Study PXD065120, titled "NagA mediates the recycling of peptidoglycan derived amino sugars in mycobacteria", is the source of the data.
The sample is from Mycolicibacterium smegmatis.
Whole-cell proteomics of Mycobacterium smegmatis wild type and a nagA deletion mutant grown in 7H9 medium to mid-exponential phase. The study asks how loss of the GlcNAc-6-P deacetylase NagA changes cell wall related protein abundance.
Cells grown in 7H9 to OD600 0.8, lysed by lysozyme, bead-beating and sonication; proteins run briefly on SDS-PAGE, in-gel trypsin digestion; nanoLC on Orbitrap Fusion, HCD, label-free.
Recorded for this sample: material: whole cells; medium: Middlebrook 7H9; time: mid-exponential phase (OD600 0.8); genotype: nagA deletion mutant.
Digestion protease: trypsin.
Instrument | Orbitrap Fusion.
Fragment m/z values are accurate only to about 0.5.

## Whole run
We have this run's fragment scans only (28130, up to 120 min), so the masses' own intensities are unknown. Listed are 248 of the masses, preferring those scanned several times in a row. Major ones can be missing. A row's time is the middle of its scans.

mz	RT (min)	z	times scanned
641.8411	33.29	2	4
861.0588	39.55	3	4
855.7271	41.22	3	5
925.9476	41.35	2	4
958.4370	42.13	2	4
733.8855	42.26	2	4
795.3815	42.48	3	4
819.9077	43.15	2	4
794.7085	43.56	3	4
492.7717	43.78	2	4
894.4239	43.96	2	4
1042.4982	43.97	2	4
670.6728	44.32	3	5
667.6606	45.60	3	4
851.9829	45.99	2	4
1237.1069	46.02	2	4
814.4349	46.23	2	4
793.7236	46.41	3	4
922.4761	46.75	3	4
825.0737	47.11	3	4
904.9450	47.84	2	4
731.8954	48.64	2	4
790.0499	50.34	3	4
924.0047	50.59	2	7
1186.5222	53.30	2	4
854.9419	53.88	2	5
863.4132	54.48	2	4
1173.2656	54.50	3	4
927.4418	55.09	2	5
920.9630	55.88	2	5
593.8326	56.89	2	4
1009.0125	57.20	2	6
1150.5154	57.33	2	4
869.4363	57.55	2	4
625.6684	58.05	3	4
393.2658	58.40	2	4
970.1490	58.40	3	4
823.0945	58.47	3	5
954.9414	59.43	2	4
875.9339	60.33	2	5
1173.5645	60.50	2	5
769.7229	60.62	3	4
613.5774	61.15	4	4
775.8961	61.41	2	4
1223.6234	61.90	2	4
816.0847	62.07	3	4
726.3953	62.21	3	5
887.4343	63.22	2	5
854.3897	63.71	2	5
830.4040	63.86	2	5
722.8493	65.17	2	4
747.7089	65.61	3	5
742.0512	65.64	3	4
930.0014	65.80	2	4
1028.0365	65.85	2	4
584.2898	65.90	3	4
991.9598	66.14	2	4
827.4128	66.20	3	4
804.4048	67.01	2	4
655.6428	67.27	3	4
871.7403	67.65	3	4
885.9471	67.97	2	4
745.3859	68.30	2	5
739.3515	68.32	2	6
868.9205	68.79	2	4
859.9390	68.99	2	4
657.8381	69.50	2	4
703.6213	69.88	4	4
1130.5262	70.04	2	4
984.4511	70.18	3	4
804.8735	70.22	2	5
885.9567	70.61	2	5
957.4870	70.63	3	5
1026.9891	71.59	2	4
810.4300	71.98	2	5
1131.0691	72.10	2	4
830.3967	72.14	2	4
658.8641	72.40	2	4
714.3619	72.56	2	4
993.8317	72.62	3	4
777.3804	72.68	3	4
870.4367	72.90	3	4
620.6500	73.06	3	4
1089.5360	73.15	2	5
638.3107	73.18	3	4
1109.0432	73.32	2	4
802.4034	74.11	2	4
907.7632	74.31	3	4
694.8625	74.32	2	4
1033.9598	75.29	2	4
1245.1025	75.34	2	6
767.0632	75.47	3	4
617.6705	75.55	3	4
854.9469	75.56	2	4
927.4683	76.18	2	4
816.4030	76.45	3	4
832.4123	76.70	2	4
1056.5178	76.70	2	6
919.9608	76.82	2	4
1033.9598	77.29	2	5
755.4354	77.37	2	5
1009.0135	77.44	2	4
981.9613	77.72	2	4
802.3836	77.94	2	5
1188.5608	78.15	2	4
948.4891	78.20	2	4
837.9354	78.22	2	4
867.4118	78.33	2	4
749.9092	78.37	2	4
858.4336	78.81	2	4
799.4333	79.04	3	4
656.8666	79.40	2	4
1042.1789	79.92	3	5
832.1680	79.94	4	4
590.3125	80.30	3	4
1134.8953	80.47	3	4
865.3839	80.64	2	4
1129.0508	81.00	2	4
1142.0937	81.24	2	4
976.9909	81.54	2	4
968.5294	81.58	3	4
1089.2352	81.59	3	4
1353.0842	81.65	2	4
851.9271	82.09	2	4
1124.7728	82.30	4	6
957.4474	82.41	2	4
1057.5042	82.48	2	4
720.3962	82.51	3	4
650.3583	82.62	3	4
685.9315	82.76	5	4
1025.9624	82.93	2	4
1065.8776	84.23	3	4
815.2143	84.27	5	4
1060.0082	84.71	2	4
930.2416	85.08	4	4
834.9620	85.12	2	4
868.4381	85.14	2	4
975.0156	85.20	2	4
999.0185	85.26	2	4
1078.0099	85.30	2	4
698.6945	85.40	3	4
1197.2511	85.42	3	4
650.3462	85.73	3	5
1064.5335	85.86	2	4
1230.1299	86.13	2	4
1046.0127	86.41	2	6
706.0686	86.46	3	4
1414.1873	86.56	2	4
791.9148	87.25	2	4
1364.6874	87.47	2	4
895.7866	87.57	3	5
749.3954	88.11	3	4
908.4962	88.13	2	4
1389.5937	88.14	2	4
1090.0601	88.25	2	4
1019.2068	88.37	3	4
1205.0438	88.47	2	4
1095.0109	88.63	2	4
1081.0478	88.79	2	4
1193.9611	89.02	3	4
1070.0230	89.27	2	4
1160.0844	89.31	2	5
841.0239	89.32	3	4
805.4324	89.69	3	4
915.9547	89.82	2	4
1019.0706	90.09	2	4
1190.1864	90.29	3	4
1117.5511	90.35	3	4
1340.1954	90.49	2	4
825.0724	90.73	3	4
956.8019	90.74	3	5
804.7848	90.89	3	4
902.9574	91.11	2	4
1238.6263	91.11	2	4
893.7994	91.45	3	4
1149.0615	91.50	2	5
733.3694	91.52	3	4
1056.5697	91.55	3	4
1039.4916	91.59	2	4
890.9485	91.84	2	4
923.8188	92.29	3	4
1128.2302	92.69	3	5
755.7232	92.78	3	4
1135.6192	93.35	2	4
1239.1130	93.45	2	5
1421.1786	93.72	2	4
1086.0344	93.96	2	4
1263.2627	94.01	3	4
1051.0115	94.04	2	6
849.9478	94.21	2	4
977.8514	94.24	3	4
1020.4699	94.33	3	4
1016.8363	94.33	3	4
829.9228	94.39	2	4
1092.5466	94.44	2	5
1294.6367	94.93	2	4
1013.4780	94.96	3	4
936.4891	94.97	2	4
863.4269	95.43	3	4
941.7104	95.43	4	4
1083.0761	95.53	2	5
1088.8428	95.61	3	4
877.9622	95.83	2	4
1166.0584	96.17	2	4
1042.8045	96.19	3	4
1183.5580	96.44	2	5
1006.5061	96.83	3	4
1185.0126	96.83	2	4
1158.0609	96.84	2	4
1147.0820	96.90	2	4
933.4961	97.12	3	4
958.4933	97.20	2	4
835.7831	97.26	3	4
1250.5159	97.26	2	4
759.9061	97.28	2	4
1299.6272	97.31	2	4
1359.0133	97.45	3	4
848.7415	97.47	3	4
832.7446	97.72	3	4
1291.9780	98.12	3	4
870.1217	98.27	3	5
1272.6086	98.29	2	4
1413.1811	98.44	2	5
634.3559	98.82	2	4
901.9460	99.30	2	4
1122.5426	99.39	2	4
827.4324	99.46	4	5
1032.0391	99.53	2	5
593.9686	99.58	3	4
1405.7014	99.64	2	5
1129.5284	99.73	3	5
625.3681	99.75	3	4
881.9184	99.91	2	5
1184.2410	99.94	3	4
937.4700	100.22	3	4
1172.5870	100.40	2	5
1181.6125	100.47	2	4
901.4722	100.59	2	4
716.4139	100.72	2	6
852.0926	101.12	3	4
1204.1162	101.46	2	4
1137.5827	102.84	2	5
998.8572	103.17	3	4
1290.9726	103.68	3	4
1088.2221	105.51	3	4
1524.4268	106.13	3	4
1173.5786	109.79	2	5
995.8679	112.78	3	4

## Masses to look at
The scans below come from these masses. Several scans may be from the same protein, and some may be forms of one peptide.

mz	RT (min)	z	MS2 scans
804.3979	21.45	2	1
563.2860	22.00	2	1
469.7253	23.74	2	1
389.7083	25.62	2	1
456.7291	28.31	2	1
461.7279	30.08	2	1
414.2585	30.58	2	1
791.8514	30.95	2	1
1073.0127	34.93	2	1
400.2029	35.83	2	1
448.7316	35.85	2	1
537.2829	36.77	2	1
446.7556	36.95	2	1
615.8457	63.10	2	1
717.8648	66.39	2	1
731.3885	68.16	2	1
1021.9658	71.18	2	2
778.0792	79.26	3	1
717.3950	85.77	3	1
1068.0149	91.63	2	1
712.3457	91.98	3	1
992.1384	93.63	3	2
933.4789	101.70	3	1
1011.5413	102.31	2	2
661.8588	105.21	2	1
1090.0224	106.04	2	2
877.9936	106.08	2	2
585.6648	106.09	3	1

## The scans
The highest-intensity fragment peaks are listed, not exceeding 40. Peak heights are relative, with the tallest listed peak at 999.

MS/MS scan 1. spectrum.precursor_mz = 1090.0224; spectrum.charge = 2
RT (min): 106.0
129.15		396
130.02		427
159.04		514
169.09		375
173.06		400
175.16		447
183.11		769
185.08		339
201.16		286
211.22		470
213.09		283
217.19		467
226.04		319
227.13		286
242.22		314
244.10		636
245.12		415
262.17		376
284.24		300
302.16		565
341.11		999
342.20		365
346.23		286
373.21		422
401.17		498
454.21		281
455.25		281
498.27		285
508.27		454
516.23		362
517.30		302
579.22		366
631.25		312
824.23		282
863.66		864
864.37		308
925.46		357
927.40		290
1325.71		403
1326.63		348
Match: DGAPLPFGVDDAVTNMAFVDK
P(correct): 99%
Interpreted peaks: 129.15 [y(1)-H2O]; 173.06 [b(2)]; 226.04 [b(3)-H2O]; 244.10 [b(3)]; 262.17 [y(2)]; 341.11 [b(4)]; 454.21 [b(5)]; 508.27 [y(4)]; 579.22 [y(5)]; 824.23 [y(7)]; 863.66 [y(16) 2+]; 925.46 [y(8)]; 1325.71 [y(12)]; 1326.63 [y(12) iso1]

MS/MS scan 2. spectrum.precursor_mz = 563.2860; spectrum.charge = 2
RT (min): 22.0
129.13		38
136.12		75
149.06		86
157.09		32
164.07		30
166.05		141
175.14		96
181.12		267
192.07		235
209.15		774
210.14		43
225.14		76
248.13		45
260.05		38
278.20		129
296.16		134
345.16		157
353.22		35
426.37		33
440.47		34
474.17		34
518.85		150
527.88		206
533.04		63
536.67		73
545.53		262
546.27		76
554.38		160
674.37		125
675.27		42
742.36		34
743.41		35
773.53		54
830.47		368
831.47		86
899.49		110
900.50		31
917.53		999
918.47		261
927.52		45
Match: AHSGVEAEGLR
P(correct): 99%
Interpreted peaks: 157.09 [y(1)-H2O]; 175.14 [y(1)]; 181.12 [a(2)]; 192.07 [b(2)-NH3]; 209.15 [b(2)]; 278.20 [b(3)-H2O]; 296.16 [b(3)]; 345.16 [y(3)]; 353.22 [b(4)]; 474.17 [y(4)]; 518.85 [y(10)-H2O 2+]; 527.88 [y(10) 2+]; 545.53 [y(5)]; 554.38 [precursor-H2O 2+]; 674.37 [y(6)]; 675.27 [y(6) iso1]; 773.53 [y(7)]; 830.47 [y(8)]; 831.47 [y(8) iso1]; 899.49 [y(9)-H2O]; 917.53 [y(9)]; 918.47 [y(9) iso1]

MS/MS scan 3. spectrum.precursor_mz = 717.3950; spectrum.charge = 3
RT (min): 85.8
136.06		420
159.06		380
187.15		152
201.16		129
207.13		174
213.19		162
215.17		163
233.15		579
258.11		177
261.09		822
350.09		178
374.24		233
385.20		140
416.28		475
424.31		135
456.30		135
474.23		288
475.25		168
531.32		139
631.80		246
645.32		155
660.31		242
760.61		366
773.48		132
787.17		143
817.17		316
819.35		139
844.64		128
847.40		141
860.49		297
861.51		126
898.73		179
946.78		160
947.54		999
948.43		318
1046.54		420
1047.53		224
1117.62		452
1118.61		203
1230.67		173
Match: TGVPYITSTLAVSSLEDIRK
P(correct): 99%
Interpreted peaks: 136.06 [immonium Y]; 159.06 [b(2)]; 258.11 [b(3)]; 416.28 [y(3)]; 531.32 [y(4)]; 631.80 [y(17) 3+]; 660.31 [y(5)]; 760.61 [y(14) 2+]; 773.48 [y(6)]; 817.17 [y(15) 2+]; 819.35 [b(8)]; 860.49 [y(7)]; 861.51 [y(7) iso1]; 898.73 [y(16) 2+]; 947.54 [y(8)]; 948.43 [y(8) iso1]; 1046.54 [y(9)]; 1047.53 [y(9) iso1]; 1117.62 [y(10)]; 1118.61 [y(10) iso1]; 1230.67 [y(11)]

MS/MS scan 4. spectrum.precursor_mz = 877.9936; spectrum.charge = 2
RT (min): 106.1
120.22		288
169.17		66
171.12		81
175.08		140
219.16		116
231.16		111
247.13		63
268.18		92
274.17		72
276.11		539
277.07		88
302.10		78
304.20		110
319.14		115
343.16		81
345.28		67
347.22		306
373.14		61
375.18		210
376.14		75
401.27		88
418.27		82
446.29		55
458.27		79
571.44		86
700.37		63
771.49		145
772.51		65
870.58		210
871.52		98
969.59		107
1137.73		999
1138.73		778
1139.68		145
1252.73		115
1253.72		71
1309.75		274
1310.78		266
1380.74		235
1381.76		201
Match: AGFVAGDPAVVAELLAVR
P(correct): 99%
Interpreted peaks: 120.22 [immonium F]; 175.08 [y(1)]; 274.17 [y(2)]; 276.11 [b(3)]; 345.28 [y(3)]; 347.22 [a(4)]; 375.18 [b(4)]; 376.14 [b(4) iso1]; 418.27 [a(5)]; 446.29 [b(5)]; 458.27 [y(4)]; 571.44 [y(5)]; 700.37 [y(6)]; 771.49 [y(7)]; 772.51 [y(7) iso1]; 870.58 [y(8)]; 871.52 [y(8) iso1]; 969.59 [y(9)]; 1137.73 [y(11)]; 1138.73 [y(11) iso1]; 1252.73 [y(12)]; 1253.72 [y(12) iso1]; 1309.75 [y(13)]; 1310.78 [y(13) iso1]; 1380.74 [y(14)]; 1381.76 [y(14) iso1]

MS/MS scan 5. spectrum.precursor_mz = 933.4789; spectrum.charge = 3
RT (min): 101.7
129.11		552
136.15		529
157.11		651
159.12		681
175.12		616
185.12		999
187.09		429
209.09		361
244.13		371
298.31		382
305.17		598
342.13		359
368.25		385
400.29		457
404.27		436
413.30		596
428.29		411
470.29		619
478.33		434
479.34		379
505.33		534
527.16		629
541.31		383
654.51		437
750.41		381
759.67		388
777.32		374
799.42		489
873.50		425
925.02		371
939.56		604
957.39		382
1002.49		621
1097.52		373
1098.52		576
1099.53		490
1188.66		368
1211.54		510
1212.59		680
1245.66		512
Match: HAVGLSYAASLAGLGNAGWENSELAALR
P(correct): 90%
Interpreted peaks: 136.15 [immonium Y]; 157.11 [y(1)-H2O]; 159.12 [immonium W]; 175.12 [y(1)]; 209.09 [b(2)]; 400.29 [b(8) 2+]; 478.33 [b(5)]; 777.32 [b(17) 2+]; 799.42 [b(8)]; 873.50 [y(8)]; 957.39 [b(10)]; 1002.49 [y(9)]; 1188.66 [y(10)]; 1245.66 [y(11)]

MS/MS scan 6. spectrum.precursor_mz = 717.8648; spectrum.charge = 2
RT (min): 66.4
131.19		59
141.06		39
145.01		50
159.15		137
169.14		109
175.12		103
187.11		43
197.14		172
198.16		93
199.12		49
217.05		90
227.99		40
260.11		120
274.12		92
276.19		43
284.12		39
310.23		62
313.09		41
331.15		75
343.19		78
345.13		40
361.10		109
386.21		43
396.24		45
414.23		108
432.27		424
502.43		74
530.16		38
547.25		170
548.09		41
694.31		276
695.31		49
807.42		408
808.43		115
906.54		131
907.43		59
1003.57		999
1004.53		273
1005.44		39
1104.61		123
Match: ASGDTPVLFDSGIR
P(correct): 99%
Interpreted peaks: 131.19 [a(2)]; 141.06 [b(2)-H2O]; 159.15 [b(2)]; 175.12 [y(1)]; 313.09 [b(4)-H2O]; 331.15 [b(4)]; 345.13 [y(3)]; 414.23 [y(4)-H2O or b(5)-H2O]; 432.27 [y(4)]; 502.43 [y(9) 2+]; 547.25 [y(5)]; 548.09 [y(5) iso1]; 694.31 [y(6)]; 695.31 [y(6) iso1]; 807.42 [y(7)]; 808.43 [y(7) iso1]; 906.54 [y(8)]; 907.43 [y(8) iso1]; 1003.57 [y(9)]; 1004.53 [y(9) iso1]; 1104.61 [y(10)]

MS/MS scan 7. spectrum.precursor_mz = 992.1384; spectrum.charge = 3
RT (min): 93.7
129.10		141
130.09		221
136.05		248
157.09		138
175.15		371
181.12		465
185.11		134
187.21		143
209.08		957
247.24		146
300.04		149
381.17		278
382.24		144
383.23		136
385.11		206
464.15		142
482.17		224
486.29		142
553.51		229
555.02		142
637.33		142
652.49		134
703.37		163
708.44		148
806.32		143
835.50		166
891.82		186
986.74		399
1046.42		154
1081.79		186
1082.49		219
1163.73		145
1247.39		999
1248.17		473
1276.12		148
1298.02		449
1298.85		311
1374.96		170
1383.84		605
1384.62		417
Match: HAGDTPAYFQLYYPEDRDLAESFIR
P(correct): 90%
Interpreted peaks: 136.05 [immonium Y]; 157.09 [y(1)-H2O]; 175.15 [y(1)]; 181.12 [a(2)]; 209.08 [b(2)]; 381.17 [b(4)]; 464.15 [b(5)-H2O]; 482.17 [b(5)]; 806.32 [y(13) 2+]; 835.50 [y(7)]; 1081.79 [y(17) 2+]; 1247.39 [y(20) 2+]; 1298.02 [y(21) 2+]; 1383.84 [y(23) 2+]

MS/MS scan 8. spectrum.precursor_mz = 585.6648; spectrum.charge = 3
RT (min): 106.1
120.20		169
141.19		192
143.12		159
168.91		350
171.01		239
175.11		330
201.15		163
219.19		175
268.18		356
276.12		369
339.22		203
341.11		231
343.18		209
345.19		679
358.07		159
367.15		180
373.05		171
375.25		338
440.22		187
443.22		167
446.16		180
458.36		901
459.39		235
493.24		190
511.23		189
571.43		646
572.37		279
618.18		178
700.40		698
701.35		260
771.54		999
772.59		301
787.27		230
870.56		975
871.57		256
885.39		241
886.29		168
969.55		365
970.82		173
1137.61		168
The same neutral mass as scan 4, at another charge and at about the same time. Shared peaks include scan 4's y(3), y(4), y(5), y(6), y(7), y(8), y(9) and y(11).
Match: AGFVAGDPAVVAELLAVR
P(correct): 99%
Interpreted peaks: 120.20 [immonium F]; 175.11 [y(1)]; 276.12 [b(3)]; 345.19 [y(3)]; 375.25 [b(4)]; 440.22 [y(4)-H2O]; 443.22 [b(10) 2+]; 446.16 [b(5)]; 458.36 [y(4)]; 459.39 [y(4) iso1]; 493.24 [b(11) 2+]; 571.43 [y(5)]; 572.37 [y(5) iso1]; 618.18 [b(7) or y(12)-H2O 2+]; 700.40 [y(6)]; 701.35 [y(6) iso1]; 771.54 [y(7)]; 772.59 [y(7) iso1]; 870.56 [y(8)]; 871.57 [y(8) iso1]; 885.39 [b(10)]; 886.29 [b(10) iso1]; 969.55 [y(9)]; 1137.61 [y(11)]

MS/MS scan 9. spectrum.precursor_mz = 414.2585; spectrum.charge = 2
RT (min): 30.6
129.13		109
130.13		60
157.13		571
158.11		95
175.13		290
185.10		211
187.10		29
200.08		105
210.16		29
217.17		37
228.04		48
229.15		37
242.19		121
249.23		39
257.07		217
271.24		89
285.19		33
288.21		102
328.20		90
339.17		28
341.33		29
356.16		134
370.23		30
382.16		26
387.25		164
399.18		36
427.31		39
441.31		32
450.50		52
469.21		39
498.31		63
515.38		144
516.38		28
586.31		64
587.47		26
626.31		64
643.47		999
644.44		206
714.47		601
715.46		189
Match: LAGAQVLR
P(correct): 99%
Interpreted peaks: 157.13 [a(2) or y(1)-H2O]; 175.13 [y(1)]; 185.10 [b(2)]; 242.19 [b(3)]; 271.24 [y(2)-NH3]; 288.21 [y(2)]; 370.23 [y(3)-NH3]; 387.25 [y(3)]; 441.31 [b(5)]; 498.31 [y(4)-NH3]; 515.38 [y(4)]; 516.38 [y(4) iso1]; 586.31 [y(5)]; 587.47 [y(5) iso1]; 626.31 [y(6)-NH3]; 643.47 [y(6)]; 644.44 [y(6) iso1]; 714.47 [y(7)]; 715.46 [y(7) iso1]

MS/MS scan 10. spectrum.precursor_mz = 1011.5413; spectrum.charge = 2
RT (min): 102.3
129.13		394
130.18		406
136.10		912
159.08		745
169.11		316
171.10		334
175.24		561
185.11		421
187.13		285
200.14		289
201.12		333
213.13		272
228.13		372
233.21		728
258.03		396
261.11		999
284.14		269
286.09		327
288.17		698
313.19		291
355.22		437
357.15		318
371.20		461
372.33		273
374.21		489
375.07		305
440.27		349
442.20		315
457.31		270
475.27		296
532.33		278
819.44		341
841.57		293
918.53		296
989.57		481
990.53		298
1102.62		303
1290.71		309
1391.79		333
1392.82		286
Compared with scan 3, this peptide measures about 128.10 Da lighter. Recurring here: that scan's b(2) and b(3). Shifted by that mass: scan 3's y(3) to 288.17 (y(2) here), y(5) to 532.33 (y(4) here), y(9) to 918.53 (y(8) here), y(10) to 989.57 (y(9) here), y(11) to 1102.62 (y(10) here).
Match: TGVPYITSTLAVSSLEDIR
P(correct): 99%
Interpreted peaks: 136.10 [immonium Y]; 159.08 [b(2)]; 175.24 [y(1)]; 258.03 [b(3)]; 288.17 [y(2)]; 355.22 [b(4)]; 532.33 [y(4)]; 819.44 [y(7) or b(8)]; 918.53 [y(8)]; 989.57 [y(9)]; 990.53 [y(9) iso1]; 1102.62 [y(10)]; 1290.71 [y(12)]; 1391.79 [y(13)]; 1392.82 [y(13) iso1]

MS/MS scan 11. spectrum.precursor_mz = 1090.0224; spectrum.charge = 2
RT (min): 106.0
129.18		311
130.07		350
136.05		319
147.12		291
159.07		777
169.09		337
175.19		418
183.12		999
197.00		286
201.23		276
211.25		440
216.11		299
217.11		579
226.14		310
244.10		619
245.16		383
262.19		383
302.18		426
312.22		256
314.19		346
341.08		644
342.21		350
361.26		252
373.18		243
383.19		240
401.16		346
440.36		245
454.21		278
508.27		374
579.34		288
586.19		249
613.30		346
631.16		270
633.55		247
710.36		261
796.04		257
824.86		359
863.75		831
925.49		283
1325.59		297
Same precursor as scan 1 and at about the same time. Recurring here: that scan's b(4), b(5), y(2), y(4), y(5), y(8), y(12) and y(16) 2+.
Match: DGAPLPFGVDDAVTNMAFVDK
P(correct): 99%
Interpreted peaks: 129.18 [y(1)-H2O]; 130.07 [y(1)-NH3]; 147.12 [y(1)]; 216.11 [a(3)]; 226.14 [b(3)-H2O]; 244.10 [b(3)]; 262.19 [y(2)]; 341.08 [b(4)]; 361.26 [y(3)]; 454.21 [b(5)]; 508.27 [y(4)]; 579.34 [y(5)]; 710.36 [y(6)]; 863.75 [y(16) 2+]; 925.49 [y(8)]; 1325.59 [y(12)]

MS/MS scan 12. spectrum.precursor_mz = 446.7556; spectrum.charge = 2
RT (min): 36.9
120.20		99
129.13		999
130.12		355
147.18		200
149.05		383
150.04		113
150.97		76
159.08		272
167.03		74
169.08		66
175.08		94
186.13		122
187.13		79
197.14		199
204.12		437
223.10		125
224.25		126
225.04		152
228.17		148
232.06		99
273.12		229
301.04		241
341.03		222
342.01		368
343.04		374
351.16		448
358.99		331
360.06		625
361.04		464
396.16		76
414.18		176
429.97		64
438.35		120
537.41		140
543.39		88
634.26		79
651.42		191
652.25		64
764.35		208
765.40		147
Match: KLNWFGK
P(correct): 99%
Interpreted peaks: 120.20 [immonium F]; 129.13 [y(1)-H2O]; 147.18 [y(1)]; 159.08 [immonium W]; 186.13 [y(2)-H2O]; 204.12 [y(2)]; 224.25 [b(2)-H2O]; 225.04 [b(2)-NH3]; 351.16 [y(3)]; 537.41 [y(4)]; 634.26 [y(5)-NH3]; 651.42 [y(5)]; 652.25 [y(5) iso1]; 764.35 [y(6)]

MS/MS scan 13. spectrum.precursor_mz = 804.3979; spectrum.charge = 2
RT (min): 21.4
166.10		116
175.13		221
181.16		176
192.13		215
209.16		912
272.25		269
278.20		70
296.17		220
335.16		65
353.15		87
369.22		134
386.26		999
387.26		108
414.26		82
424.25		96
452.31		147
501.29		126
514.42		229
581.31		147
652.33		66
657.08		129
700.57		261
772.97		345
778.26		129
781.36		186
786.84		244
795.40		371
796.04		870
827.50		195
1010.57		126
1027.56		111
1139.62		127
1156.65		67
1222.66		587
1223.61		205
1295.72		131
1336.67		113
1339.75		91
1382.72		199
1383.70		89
Relative to scan 2, the neutral mass is about 482.22 Da heavier. The peaks in common include that scan's b(2), b(3), b(4) and y(1). Shifted by that mass: that scan's y(3) to 827.50 (y(7) here), y(5) to 1027.56 (y(9) here), y(6) to 1156.65 (y(10) here).
Match: AHSGVEAEGLRDNPR
P(correct): 99%
Interpreted peaks: 175.13 [y(1)]; 181.16 [a(2)]; 192.13 [b(2)-NH3]; 209.16 [b(2)]; 272.25 [y(2)]; 278.20 [b(3)-H2O]; 296.17 [b(3)]; 335.16 [b(4)-H2O]; 353.15 [b(4)]; 369.22 [y(3)-NH3]; 386.26 [y(3)]; 387.26 [y(3) iso1]; 414.26 [y(7) 2+]; 424.25 [a(5)]; 452.31 [b(5)]; 501.29 [y(4)]; 514.42 [y(9) 2+]; 581.31 [b(6)]; 652.33 [b(7)]; 657.08 [y(12) 2+]; 700.57 [y(13) 2+]; 781.36 [b(8)]; 795.40 [precursor-H2O 2+]; 827.50 [y(7)]; 1010.57 [y(9)-NH3]; 1027.56 [y(9)]; 1139.62 [y(10)-NH3]; 1156.65 [y(10)]; 1222.66 [b(12)]; 1223.61 [b(12) iso1]; 1295.72 [y(12)-NH3]; 1336.67 [b(13)]; 1382.72 [y(13)-NH3]; 1383.70 [y(13)-NH3 iso1]

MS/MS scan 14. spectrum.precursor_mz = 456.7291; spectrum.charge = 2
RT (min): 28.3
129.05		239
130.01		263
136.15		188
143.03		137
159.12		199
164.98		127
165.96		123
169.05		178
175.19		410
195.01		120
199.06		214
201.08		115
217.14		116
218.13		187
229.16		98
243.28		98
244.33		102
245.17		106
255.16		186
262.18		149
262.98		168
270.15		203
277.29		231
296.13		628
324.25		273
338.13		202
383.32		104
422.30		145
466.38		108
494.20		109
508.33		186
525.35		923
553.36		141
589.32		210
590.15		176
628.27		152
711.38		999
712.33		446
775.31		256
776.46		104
Match: HWGLM[+15.9949]PR
P(correct): 95%
Interpreted peaks: 159.12 [immonium W]; 175.19 [y(1)]; 255.16 [y(2)-NH3]; 296.13 [a(2)]; 324.25 [b(2)]; 494.20 [b(4)]; 589.32 [y(5)]; 775.31 [y(6)]; 776.46 [y(6) iso1]

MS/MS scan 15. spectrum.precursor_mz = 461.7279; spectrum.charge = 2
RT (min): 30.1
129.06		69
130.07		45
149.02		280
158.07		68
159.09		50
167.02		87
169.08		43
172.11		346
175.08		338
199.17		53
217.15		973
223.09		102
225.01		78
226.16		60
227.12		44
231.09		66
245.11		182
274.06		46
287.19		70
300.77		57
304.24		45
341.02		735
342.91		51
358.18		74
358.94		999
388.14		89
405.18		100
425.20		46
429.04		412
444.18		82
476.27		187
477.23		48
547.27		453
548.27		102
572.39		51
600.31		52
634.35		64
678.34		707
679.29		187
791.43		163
Match: MLMAATER
P(correct): 99%
Interpreted peaks: 158.07 [y(1)-NH3]; 175.08 [y(1)]; 217.15 [a(2)]; 245.11 [b(2)]; 274.06 [y(5) 2+]; 287.19 [y(2)-NH3]; 304.24 [y(2)]; 358.18 [b(3)-H2O]; 388.14 [y(3)-NH3]; 405.18 [y(3)]; 476.27 [y(4)]; 477.23 [y(4) iso1]; 547.27 [y(5)]; 548.27 [y(5) iso1]; 678.34 [y(6)]; 679.29 [y(6) iso1]; 791.43 [y(7)]

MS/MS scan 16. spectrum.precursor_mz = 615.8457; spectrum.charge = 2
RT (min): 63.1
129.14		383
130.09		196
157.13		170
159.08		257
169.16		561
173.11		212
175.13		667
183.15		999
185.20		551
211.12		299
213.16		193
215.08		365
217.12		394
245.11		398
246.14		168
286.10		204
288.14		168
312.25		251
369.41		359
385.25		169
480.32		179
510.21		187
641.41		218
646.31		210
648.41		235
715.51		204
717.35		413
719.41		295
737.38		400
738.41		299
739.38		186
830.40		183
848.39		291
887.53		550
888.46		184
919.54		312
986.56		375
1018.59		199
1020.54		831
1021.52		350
Match: TALPEFGGGLLR
P(correct): 90%
Alternatives: PITAEAFGVVAR, probability 5%
Different peptides fit this precursor.
Interpreted peaks for the leading candidate: 157.13 [y(1)-H2O]; 173.11 [b(2)]; 175.13 [y(1)]; 286.10 [b(3)]; 288.14 [y(2)]; 641.41 [b(6)-H2O]; 719.41 [y(7)]; 830.40 [b(9)]; 848.39 [y(8)]

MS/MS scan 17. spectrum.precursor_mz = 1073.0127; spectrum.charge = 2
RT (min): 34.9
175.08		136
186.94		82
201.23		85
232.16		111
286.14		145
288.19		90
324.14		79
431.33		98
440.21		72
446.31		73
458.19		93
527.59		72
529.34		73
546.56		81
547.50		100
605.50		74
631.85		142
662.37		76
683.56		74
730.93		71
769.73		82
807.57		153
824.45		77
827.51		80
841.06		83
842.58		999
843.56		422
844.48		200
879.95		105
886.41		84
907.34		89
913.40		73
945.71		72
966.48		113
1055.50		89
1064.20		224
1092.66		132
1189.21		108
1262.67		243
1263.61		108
Match: GEVTASMVYDGRPVHDHFK
P(correct): 90%
Interpreted peaks: 186.94 [b(2)]; 286.14 [b(3)]; 431.33 [y(3)]; 440.21 [b(5)-H2O]; 458.19 [b(5)]; 529.34 [y(4)-NH3]; 683.56 [y(5)]; 879.95 [y(15) 2+]; 1064.20 [precursor-H2O 2+]; 1092.66 [y(9)]

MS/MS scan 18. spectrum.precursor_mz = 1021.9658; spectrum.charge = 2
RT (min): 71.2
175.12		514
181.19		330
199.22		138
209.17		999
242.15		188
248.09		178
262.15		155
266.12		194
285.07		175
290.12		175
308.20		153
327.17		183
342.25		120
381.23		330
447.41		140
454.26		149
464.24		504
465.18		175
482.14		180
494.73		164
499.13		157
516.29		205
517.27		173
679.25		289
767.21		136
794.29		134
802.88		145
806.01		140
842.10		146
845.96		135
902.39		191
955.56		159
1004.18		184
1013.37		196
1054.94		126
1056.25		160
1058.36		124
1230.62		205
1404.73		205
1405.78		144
Relative to scan 7, this peptide measures about 931.48 Da lighter. Recurring here: that scan's b(2), b(4), b(5) and y(1).
Match: HAGDTPAYFQLYYPEDR
P(correct): 99%
Interpreted peaks: 175.12 [y(1)]; 181.19 [a(2)]; 209.17 [b(2)]; 248.09 [b(3)-H2O]; 266.12 [b(3)]; 290.12 [y(2)]; 381.23 [b(4)]; 454.26 [a(5)]; 464.24 [b(5)-H2O]; 465.18 [b(5)-H2O iso1]; 482.14 [b(5)]; 516.29 [y(4)]; 679.25 [y(5)]; 955.56 [y(7)]; 1230.62 [y(9)]

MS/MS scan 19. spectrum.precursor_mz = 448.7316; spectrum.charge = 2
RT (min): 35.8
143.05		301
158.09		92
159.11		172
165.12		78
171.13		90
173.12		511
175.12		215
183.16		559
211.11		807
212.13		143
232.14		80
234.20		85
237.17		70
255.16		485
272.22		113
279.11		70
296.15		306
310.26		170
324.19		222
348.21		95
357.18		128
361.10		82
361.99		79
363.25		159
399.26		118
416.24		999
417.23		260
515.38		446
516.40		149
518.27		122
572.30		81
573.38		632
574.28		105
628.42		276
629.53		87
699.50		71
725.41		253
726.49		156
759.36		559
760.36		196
Against scan 14, this peptide measures about 16.00 Da lighter. Shared peaks include that scan's b(2) and y(1). Moved by the same mass: scan 14's y(5) to 573.38, y(6) to 759.36.
Match: HWGLMPR
P(correct): 99%
Interpreted peaks: 158.09 [y(1)-NH3]; 159.11 [immonium W]; 175.12 [y(1)]; 255.16 [y(2)-NH3]; 272.22 [y(2)]; 296.15 [a(2)]; 324.19 [b(2)]; 363.25 [b(3)-H2O]; 573.38 [y(5)]; 574.28 [y(5) iso1]; 759.36 [y(6)]; 760.36 [y(6) iso1]

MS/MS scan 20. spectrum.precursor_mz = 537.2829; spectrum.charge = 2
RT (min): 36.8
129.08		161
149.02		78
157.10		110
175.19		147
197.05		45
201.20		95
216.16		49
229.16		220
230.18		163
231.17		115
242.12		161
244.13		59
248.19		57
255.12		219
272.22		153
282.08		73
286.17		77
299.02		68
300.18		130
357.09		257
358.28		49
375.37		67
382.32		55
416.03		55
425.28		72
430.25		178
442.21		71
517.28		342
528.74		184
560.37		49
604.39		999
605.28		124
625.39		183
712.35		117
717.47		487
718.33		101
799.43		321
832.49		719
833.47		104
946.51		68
Match: GALDLSSGTPR
P(correct): 99%
Interpreted peaks: 129.08 [b(2)]; 157.10 [y(1)-H2O]; 175.19 [y(1)]; 242.12 [b(3)]; 255.12 [y(2)-NH3]; 272.22 [y(2)]; 357.09 [b(4)]; 358.28 [b(4) iso1]; 430.25 [y(4)]; 442.21 [a(5)]; 517.28 [y(5)]; 604.39 [y(6)]; 605.28 [y(6) iso1]; 717.47 [y(7)]; 718.33 [y(7) iso1]; 832.49 [y(8)]; 833.47 [y(8) iso1]

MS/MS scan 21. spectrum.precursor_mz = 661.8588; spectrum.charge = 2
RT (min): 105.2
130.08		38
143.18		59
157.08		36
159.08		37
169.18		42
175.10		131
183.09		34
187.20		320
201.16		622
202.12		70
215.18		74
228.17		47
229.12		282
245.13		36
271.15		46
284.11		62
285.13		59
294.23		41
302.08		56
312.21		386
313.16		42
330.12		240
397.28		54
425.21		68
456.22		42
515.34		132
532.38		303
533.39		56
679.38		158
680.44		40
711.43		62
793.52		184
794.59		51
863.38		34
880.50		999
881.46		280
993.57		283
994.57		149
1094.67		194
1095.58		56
Match: DLTISNFPFLR
P(correct): 99%
Interpreted peaks: 157.08 [y(1)-H2O]; 175.10 [y(1)]; 201.16 [a(2)]; 229.12 [b(2)]; 271.15 [y(2)-NH3]; 302.08 [a(3)]; 312.21 [b(3)-H2O]; 330.12 [b(3)]; 397.28 [y(6) 2+]; 425.21 [b(4)-H2O]; 515.34 [y(4)-NH3]; 532.38 [y(4)]; 533.39 [y(4) iso1]; 679.38 [y(5)]; 680.44 [y(5) iso1]; 793.52 [y(6)]; 794.59 [y(6) iso1]; 863.38 [y(7)-NH3]; 880.50 [y(7)]; 881.46 [y(7) iso1]; 993.57 [y(8)]; 994.57 [y(8) iso1]; 1094.67 [y(9)]; 1095.58 [y(9) iso1]

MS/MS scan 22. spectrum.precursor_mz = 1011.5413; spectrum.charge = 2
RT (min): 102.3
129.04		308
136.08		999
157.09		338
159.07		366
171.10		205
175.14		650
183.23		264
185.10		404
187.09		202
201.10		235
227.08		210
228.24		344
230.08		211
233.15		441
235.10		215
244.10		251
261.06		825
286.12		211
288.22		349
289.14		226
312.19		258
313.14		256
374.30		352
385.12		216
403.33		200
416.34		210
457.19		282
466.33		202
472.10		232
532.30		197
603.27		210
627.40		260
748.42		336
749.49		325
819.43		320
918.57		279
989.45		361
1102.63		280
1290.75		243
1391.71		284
Same precursor as scan 10 and at about the same time. Shared peaks include scan 10's b(2), y(1), y(2), y(4), y(8), y(9), y(10) and y(13).
Match: TGVPYITSTLAVSSLEDIR
P(correct): 99%
Interpreted peaks: 136.08 [immonium Y]; 157.09 [y(1)-H2O]; 159.07 [b(2)]; 175.14 [y(1)]; 230.08 [a(3)]; 288.22 [y(2)]; 403.33 [y(3)]; 532.30 [y(4)]; 603.27 [a(6)]; 627.40 [y(5)-H2O]; 819.43 [y(7) or b(8)]; 918.57 [y(8)]; 989.45 [y(9)]; 1102.63 [y(10)]; 1290.75 [y(12) or b(13)]; 1391.71 [y(13)]

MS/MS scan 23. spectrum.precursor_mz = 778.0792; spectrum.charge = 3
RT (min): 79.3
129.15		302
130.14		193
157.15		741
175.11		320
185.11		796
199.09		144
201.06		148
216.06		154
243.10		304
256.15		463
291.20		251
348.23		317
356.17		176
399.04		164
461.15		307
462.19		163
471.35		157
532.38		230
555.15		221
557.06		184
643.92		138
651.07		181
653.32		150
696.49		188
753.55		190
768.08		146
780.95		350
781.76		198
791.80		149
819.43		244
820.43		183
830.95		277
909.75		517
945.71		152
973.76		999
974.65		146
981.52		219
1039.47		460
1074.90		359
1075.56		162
Match: ALAMGASAVGIGRPYAWGAALGGSK
P(correct): 90%
Interpreted peaks: 129.15 [y(1)-H2O]; 157.15 [a(2)]; 185.11 [b(2)]; 216.06 [y(2)-H2O]; 256.15 [b(3)]; 291.20 [y(3)]; 348.23 [y(4)]; 461.15 [y(5)]; 532.38 [y(6)]; 780.95 [y(16) 2+]; 830.95 [y(17) 2+]; 909.75 [y(19) 2+]; 973.76 [y(21) 2+]; 981.52 [b(12)-H2O]; 1039.47 [y(22) 2+]; 1074.90 [y(23) 2+]

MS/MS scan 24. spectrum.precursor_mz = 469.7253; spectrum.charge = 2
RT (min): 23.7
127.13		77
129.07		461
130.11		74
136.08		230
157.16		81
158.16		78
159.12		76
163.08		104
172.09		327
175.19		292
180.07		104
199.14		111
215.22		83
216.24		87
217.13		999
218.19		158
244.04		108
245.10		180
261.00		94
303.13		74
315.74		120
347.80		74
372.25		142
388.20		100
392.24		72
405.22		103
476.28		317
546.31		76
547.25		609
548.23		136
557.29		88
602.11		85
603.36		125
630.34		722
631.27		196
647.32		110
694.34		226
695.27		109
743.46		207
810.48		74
Compared with scan 15, this peptide measures about 15.99 Da heavier. Shared peaks include scan 15's b(2), y(1), y(3), y(4) and y(5). Moved by the same mass: that scan's y(6) to 694.34.
Match: MLM[+15.9949]AATER
P(correct): 98%
Interpreted peaks: 157.16 [y(1)-H2O]; 175.19 [y(1)]; 217.13 [a(2)]; 245.10 [b(2)]; 347.80 [y(6) 2+]; 388.20 [y(3)-NH3]; 392.24 [b(3)]; 405.22 [y(3)]; 476.28 [y(4)]; 547.25 [y(5)]; 548.23 [y(5) iso1]; 694.34 [y(6)]; 695.27 [y(6) iso1]

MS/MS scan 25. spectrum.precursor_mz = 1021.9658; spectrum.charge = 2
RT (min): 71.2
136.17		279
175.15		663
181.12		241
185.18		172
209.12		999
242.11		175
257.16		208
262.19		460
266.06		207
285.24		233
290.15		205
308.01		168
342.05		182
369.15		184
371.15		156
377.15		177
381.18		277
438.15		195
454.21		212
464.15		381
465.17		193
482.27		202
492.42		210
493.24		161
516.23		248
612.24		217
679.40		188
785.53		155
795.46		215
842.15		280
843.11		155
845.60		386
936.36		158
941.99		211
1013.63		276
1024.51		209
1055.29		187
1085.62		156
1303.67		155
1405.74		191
The same precursor as scan 18 and at about the same time. Recurring here: that scan's b(2), b(3), b(4), b(5), y(1), y(2), y(4) and y(5).
Match: HAGDTPAYFQLYYPEDR
P(correct): 99%
Interpreted peaks: 136.17 [immonium Y]; 175.15 [y(1)]; 181.12 [a(2)]; 209.12 [b(2)]; 266.06 [b(3)]; 290.15 [y(2)]; 381.18 [b(4)]; 454.21 [a(5)]; 464.15 [b(5)-H2O]; 482.27 [b(5)]; 516.23 [y(4)]; 679.40 [y(5)]

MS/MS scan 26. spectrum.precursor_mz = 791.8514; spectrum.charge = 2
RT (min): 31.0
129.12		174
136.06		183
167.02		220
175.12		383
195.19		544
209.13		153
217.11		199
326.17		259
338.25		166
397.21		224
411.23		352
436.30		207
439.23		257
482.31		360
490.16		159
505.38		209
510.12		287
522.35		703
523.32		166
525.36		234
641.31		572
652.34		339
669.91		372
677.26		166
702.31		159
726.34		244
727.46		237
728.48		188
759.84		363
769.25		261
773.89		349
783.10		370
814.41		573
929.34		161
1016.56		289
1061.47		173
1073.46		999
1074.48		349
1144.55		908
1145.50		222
Match: LMGHAGSDYEPSYR
P(correct): 99%
Interpreted peaks: 136.06 [immonium Y]; 175.12 [y(1)]; 217.11 [a(2)]; 338.25 [y(2)]; 411.23 [a(4)]; 439.23 [b(4)]; 482.31 [a(5)]; 510.12 [b(5)]; 522.35 [y(4)]; 523.32 [y(4) iso1]; 641.31 [y(11) 2+]; 669.91 [y(12) 2+]; 726.34 [y(13)-H2O 2+]; 769.25 [b(8)]; 783.10 [precursor-H2O 2+]; 814.41 [y(6)]; 929.34 [y(7)]; 1016.56 [y(8)]; 1061.47 [b(10)]; 1073.46 [y(9)]; 1074.48 [y(9) iso1]; 1144.55 [y(10)]; 1145.50 [y(10) iso1]

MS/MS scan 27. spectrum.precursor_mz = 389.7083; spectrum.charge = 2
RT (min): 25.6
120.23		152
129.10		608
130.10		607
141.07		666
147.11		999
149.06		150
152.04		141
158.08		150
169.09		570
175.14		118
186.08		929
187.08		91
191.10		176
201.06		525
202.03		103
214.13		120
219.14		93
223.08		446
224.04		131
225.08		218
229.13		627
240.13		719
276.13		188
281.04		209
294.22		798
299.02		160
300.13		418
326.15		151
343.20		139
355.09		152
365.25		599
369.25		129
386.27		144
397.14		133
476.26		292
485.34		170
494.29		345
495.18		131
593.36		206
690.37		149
Match: ANVEAFK
P(correct): 99%
Interpreted peaks: 120.23 [immonium F]; 129.10 [y(1)-H2O]; 147.11 [y(1)]; 158.08 [a(2)]; 169.09 [b(2)-NH3]; 186.08 [b(2)]; 276.13 [y(2)-H2O]; 294.22 [y(2)]; 365.25 [y(3)]; 386.27 [a(4)]; 397.14 [b(4)-NH3]; 476.26 [y(4)-H2O]; 485.34 [b(5)]; 494.29 [y(4)]; 495.18 [y(4) iso1]; 593.36 [y(5)]; 690.37 [y(6)-NH3]

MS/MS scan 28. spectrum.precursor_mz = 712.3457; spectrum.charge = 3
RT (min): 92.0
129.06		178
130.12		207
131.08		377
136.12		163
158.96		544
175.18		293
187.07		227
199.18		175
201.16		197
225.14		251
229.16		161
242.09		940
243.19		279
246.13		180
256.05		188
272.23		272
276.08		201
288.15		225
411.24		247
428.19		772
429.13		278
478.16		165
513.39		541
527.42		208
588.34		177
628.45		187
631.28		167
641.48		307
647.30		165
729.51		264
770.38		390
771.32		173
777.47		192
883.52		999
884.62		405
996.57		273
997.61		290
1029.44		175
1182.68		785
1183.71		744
Match: ADC[+57.0215]LEFIEQNWTDIRPK
P(correct): 90%
Interpreted peaks: 129.06 [y(1)-H2O]; 130.12 [y(1)-NH3]; 187.07 [b(2)]; 513.39 [y(4)]; 628.45 [y(5)]; 729.51 [y(6)]; 1029.44 [y(8)]

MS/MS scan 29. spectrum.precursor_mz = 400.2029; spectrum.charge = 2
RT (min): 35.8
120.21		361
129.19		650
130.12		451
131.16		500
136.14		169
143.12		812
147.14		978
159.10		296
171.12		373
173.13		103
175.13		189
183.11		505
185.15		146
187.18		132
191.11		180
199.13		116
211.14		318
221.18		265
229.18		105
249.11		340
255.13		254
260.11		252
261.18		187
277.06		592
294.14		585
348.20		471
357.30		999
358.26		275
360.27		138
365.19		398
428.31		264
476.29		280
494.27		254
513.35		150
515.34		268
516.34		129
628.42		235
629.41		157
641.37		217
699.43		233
Match: GTFEAFK
P(correct): 99%
Interpreted peaks: 120.21 [immonium F]; 129.19 [y(1)-H2O]; 131.16 [a(2)]; 147.14 [y(1)]; 159.10 [b(2)]; 294.14 [y(2)]; 365.19 [y(3)]; 476.29 [y(4)-H2O]; 494.27 [y(4)]; 641.37 [y(5)]

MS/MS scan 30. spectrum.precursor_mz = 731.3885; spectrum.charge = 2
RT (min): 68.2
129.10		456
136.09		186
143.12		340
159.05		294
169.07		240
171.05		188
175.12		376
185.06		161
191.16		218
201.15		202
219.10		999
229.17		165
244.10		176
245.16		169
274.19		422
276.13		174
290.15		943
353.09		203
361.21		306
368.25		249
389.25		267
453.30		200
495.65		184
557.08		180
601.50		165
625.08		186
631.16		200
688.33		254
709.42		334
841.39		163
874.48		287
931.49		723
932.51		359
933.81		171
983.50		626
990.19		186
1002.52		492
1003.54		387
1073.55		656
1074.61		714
Match: AFAVAAGGELGEITR
P(correct): 99%
Interpreted peaks: 175.12 [y(1)]; 191.16 [a(2)]; 201.15 [b(2)-H2O]; 219.10 [b(2)]; 276.13 [y(2)]; 290.15 [b(3)]; 361.21 [a(4)]; 389.25 [y(3) or b(4)]; 688.33 [y(6)]; 874.48 [y(8)]; 931.49 [y(9)]; 932.51 [y(9) iso1]; 1002.52 [y(10)]; 1003.54 [y(10) iso1]; 1073.55 [y(11)]

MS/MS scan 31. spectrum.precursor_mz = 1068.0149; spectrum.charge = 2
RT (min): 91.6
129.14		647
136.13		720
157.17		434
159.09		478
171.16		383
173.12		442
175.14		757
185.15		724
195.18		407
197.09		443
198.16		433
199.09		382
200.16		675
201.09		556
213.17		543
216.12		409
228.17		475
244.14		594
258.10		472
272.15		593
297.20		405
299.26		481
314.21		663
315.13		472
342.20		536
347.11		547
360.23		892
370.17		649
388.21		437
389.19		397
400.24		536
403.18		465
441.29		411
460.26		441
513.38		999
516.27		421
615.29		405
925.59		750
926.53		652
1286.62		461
Match: ADC[+57.0215]LEFIEQNWTDIRPK
P(correct): 90%
Interpreted peaks: 129.14 [y(1)-H2O]; 244.14 [y(2)]; 347.11 [b(3)]; 400.24 [y(3)]; 460.26 [b(4)]; 513.38 [y(4)]; 1286.62 [y(10)]

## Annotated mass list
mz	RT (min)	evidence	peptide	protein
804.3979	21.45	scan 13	AHSGVEAEGLRDNPR	L-lactate 2-monooxygenase (I7FNP4)
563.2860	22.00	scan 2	AHSGVEAEGLR	L-lactate 2-monooxygenase (I7FNP4)
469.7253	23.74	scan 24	MLM[+15.9949]AATER	L-lactate 2-monooxygenase (I7FNP4)
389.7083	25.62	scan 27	ANVEAFK	L-lactate 2-monooxygenase (I7FNP4)
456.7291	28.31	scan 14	HWGLM[+15.9949]PR	L-lactate 2-monooxygenase (I7FNP4)
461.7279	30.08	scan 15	MLMAATER	L-lactate 2-monooxygenase (I7FNP4)
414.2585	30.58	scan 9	LAGAQVLR	Aminotransferase (A0R2I0)
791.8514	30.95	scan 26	LMGHAGSDYEPSYR	Transketolase, central region (A0QV69)
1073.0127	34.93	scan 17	GEVTASMVYDGRPVHDHFK	DUF4334 domain-containing protein (A0R5X9)
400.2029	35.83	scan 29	GTFEAFK	DUF4334 domain-containing protein (A0R5X9)
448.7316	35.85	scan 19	HWGLMPR	L-lactate 2-monooxygenase (I7FNP4)
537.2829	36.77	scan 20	GALDLSSGTPR	DUF4334 domain-containing protein (A0R5X9)
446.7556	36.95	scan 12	KLNWFGK	DUF4334 domain-containing protein (A0R5X9)
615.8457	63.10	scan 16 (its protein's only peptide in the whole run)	TALPEFGGGLLR	HTH merR-type domain-containing protein (I7FRY6) (rests on one peptide)
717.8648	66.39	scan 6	ASGDTPVLFDSGIR	L-lactate 2-monooxygenase (I7FNP4)
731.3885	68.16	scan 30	AFAVAAGGELGEITR	D-oliose 4-ketoreductase (A0R177)
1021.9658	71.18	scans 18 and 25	HAGDTPAYFQLYYPEDR	L-lactate 2-monooxygenase (I7FNP4)
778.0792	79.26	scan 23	ALAMGASAVGIGRPYAWGAALGGSK	L-lactate 2-monooxygenase (I7FNP4)
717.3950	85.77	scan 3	TGVPYITSTLAVSSLEDIRK	L-lactate 2-monooxygenase (I7FNP4)
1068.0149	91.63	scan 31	ADC[+57.0215]LEFIEQNWTDIRPK	mbtH
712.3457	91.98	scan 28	ADC[+57.0215]LEFIEQNWTDIRPK	mbtH
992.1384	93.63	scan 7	HAGDTPAYFQLYYPEDRDLAESFIR	L-lactate 2-monooxygenase (I7FNP4)
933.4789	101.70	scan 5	HAVGLSYAASLAGLGNAGWENSELAALR	Aminoglycoside phosphotransferase (A0QR69)
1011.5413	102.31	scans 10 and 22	TGVPYITSTLAVSSLEDIR	L-lactate 2-monooxygenase (I7FNP4)
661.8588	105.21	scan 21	DLTISNFPFLR	L-lactate 2-monooxygenase (I7FNP4)
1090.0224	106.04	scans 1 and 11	DGAPLPFGVDDAVTNMAFVDK	D-oliose 4-ketoreductase (A0R177)
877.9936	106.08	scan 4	AGFVAGDPAVVAELLAVR	Aminotransferase (A0R2I0)
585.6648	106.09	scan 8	AGFVAGDPAVVAELLAVR	Aminotransferase (A0R2I0)

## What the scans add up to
- Scans 1, 11 and 30: 2 peptides of D-oliose 4-ketoreductase (MSMEG_4652, A0R177). These scans cover residues 134-148 and 300-320 of its 330 residues.
- Scans 2, 3, 6, 7, 10, 13, 14, 15, 18, 19, 21, 22, 23, 24, 25 and 27: 12 peptides of L-lactate 2-monooxygenase (MSMEI_3870, I7FNP4). These scans cover residues 58-79, 122-166, 191-201, 220-234, 312-325 and 333-357 of its 394 residues.
- Scans 4, 8 and 9: 2 peptides of Aminotransferase (MSMEG_5121, A0R2I0). These scans cover residues 133-140 and 235-252 of its 367 residues.
- Scans 12, 17, 20 and 29: 4 peptides of DUF4334 domain-containing protein (MSMEG_6352, A0R5X9). These scans cover residues 6-12, 59-65, 105-123 and 138-148 of its 157 residues.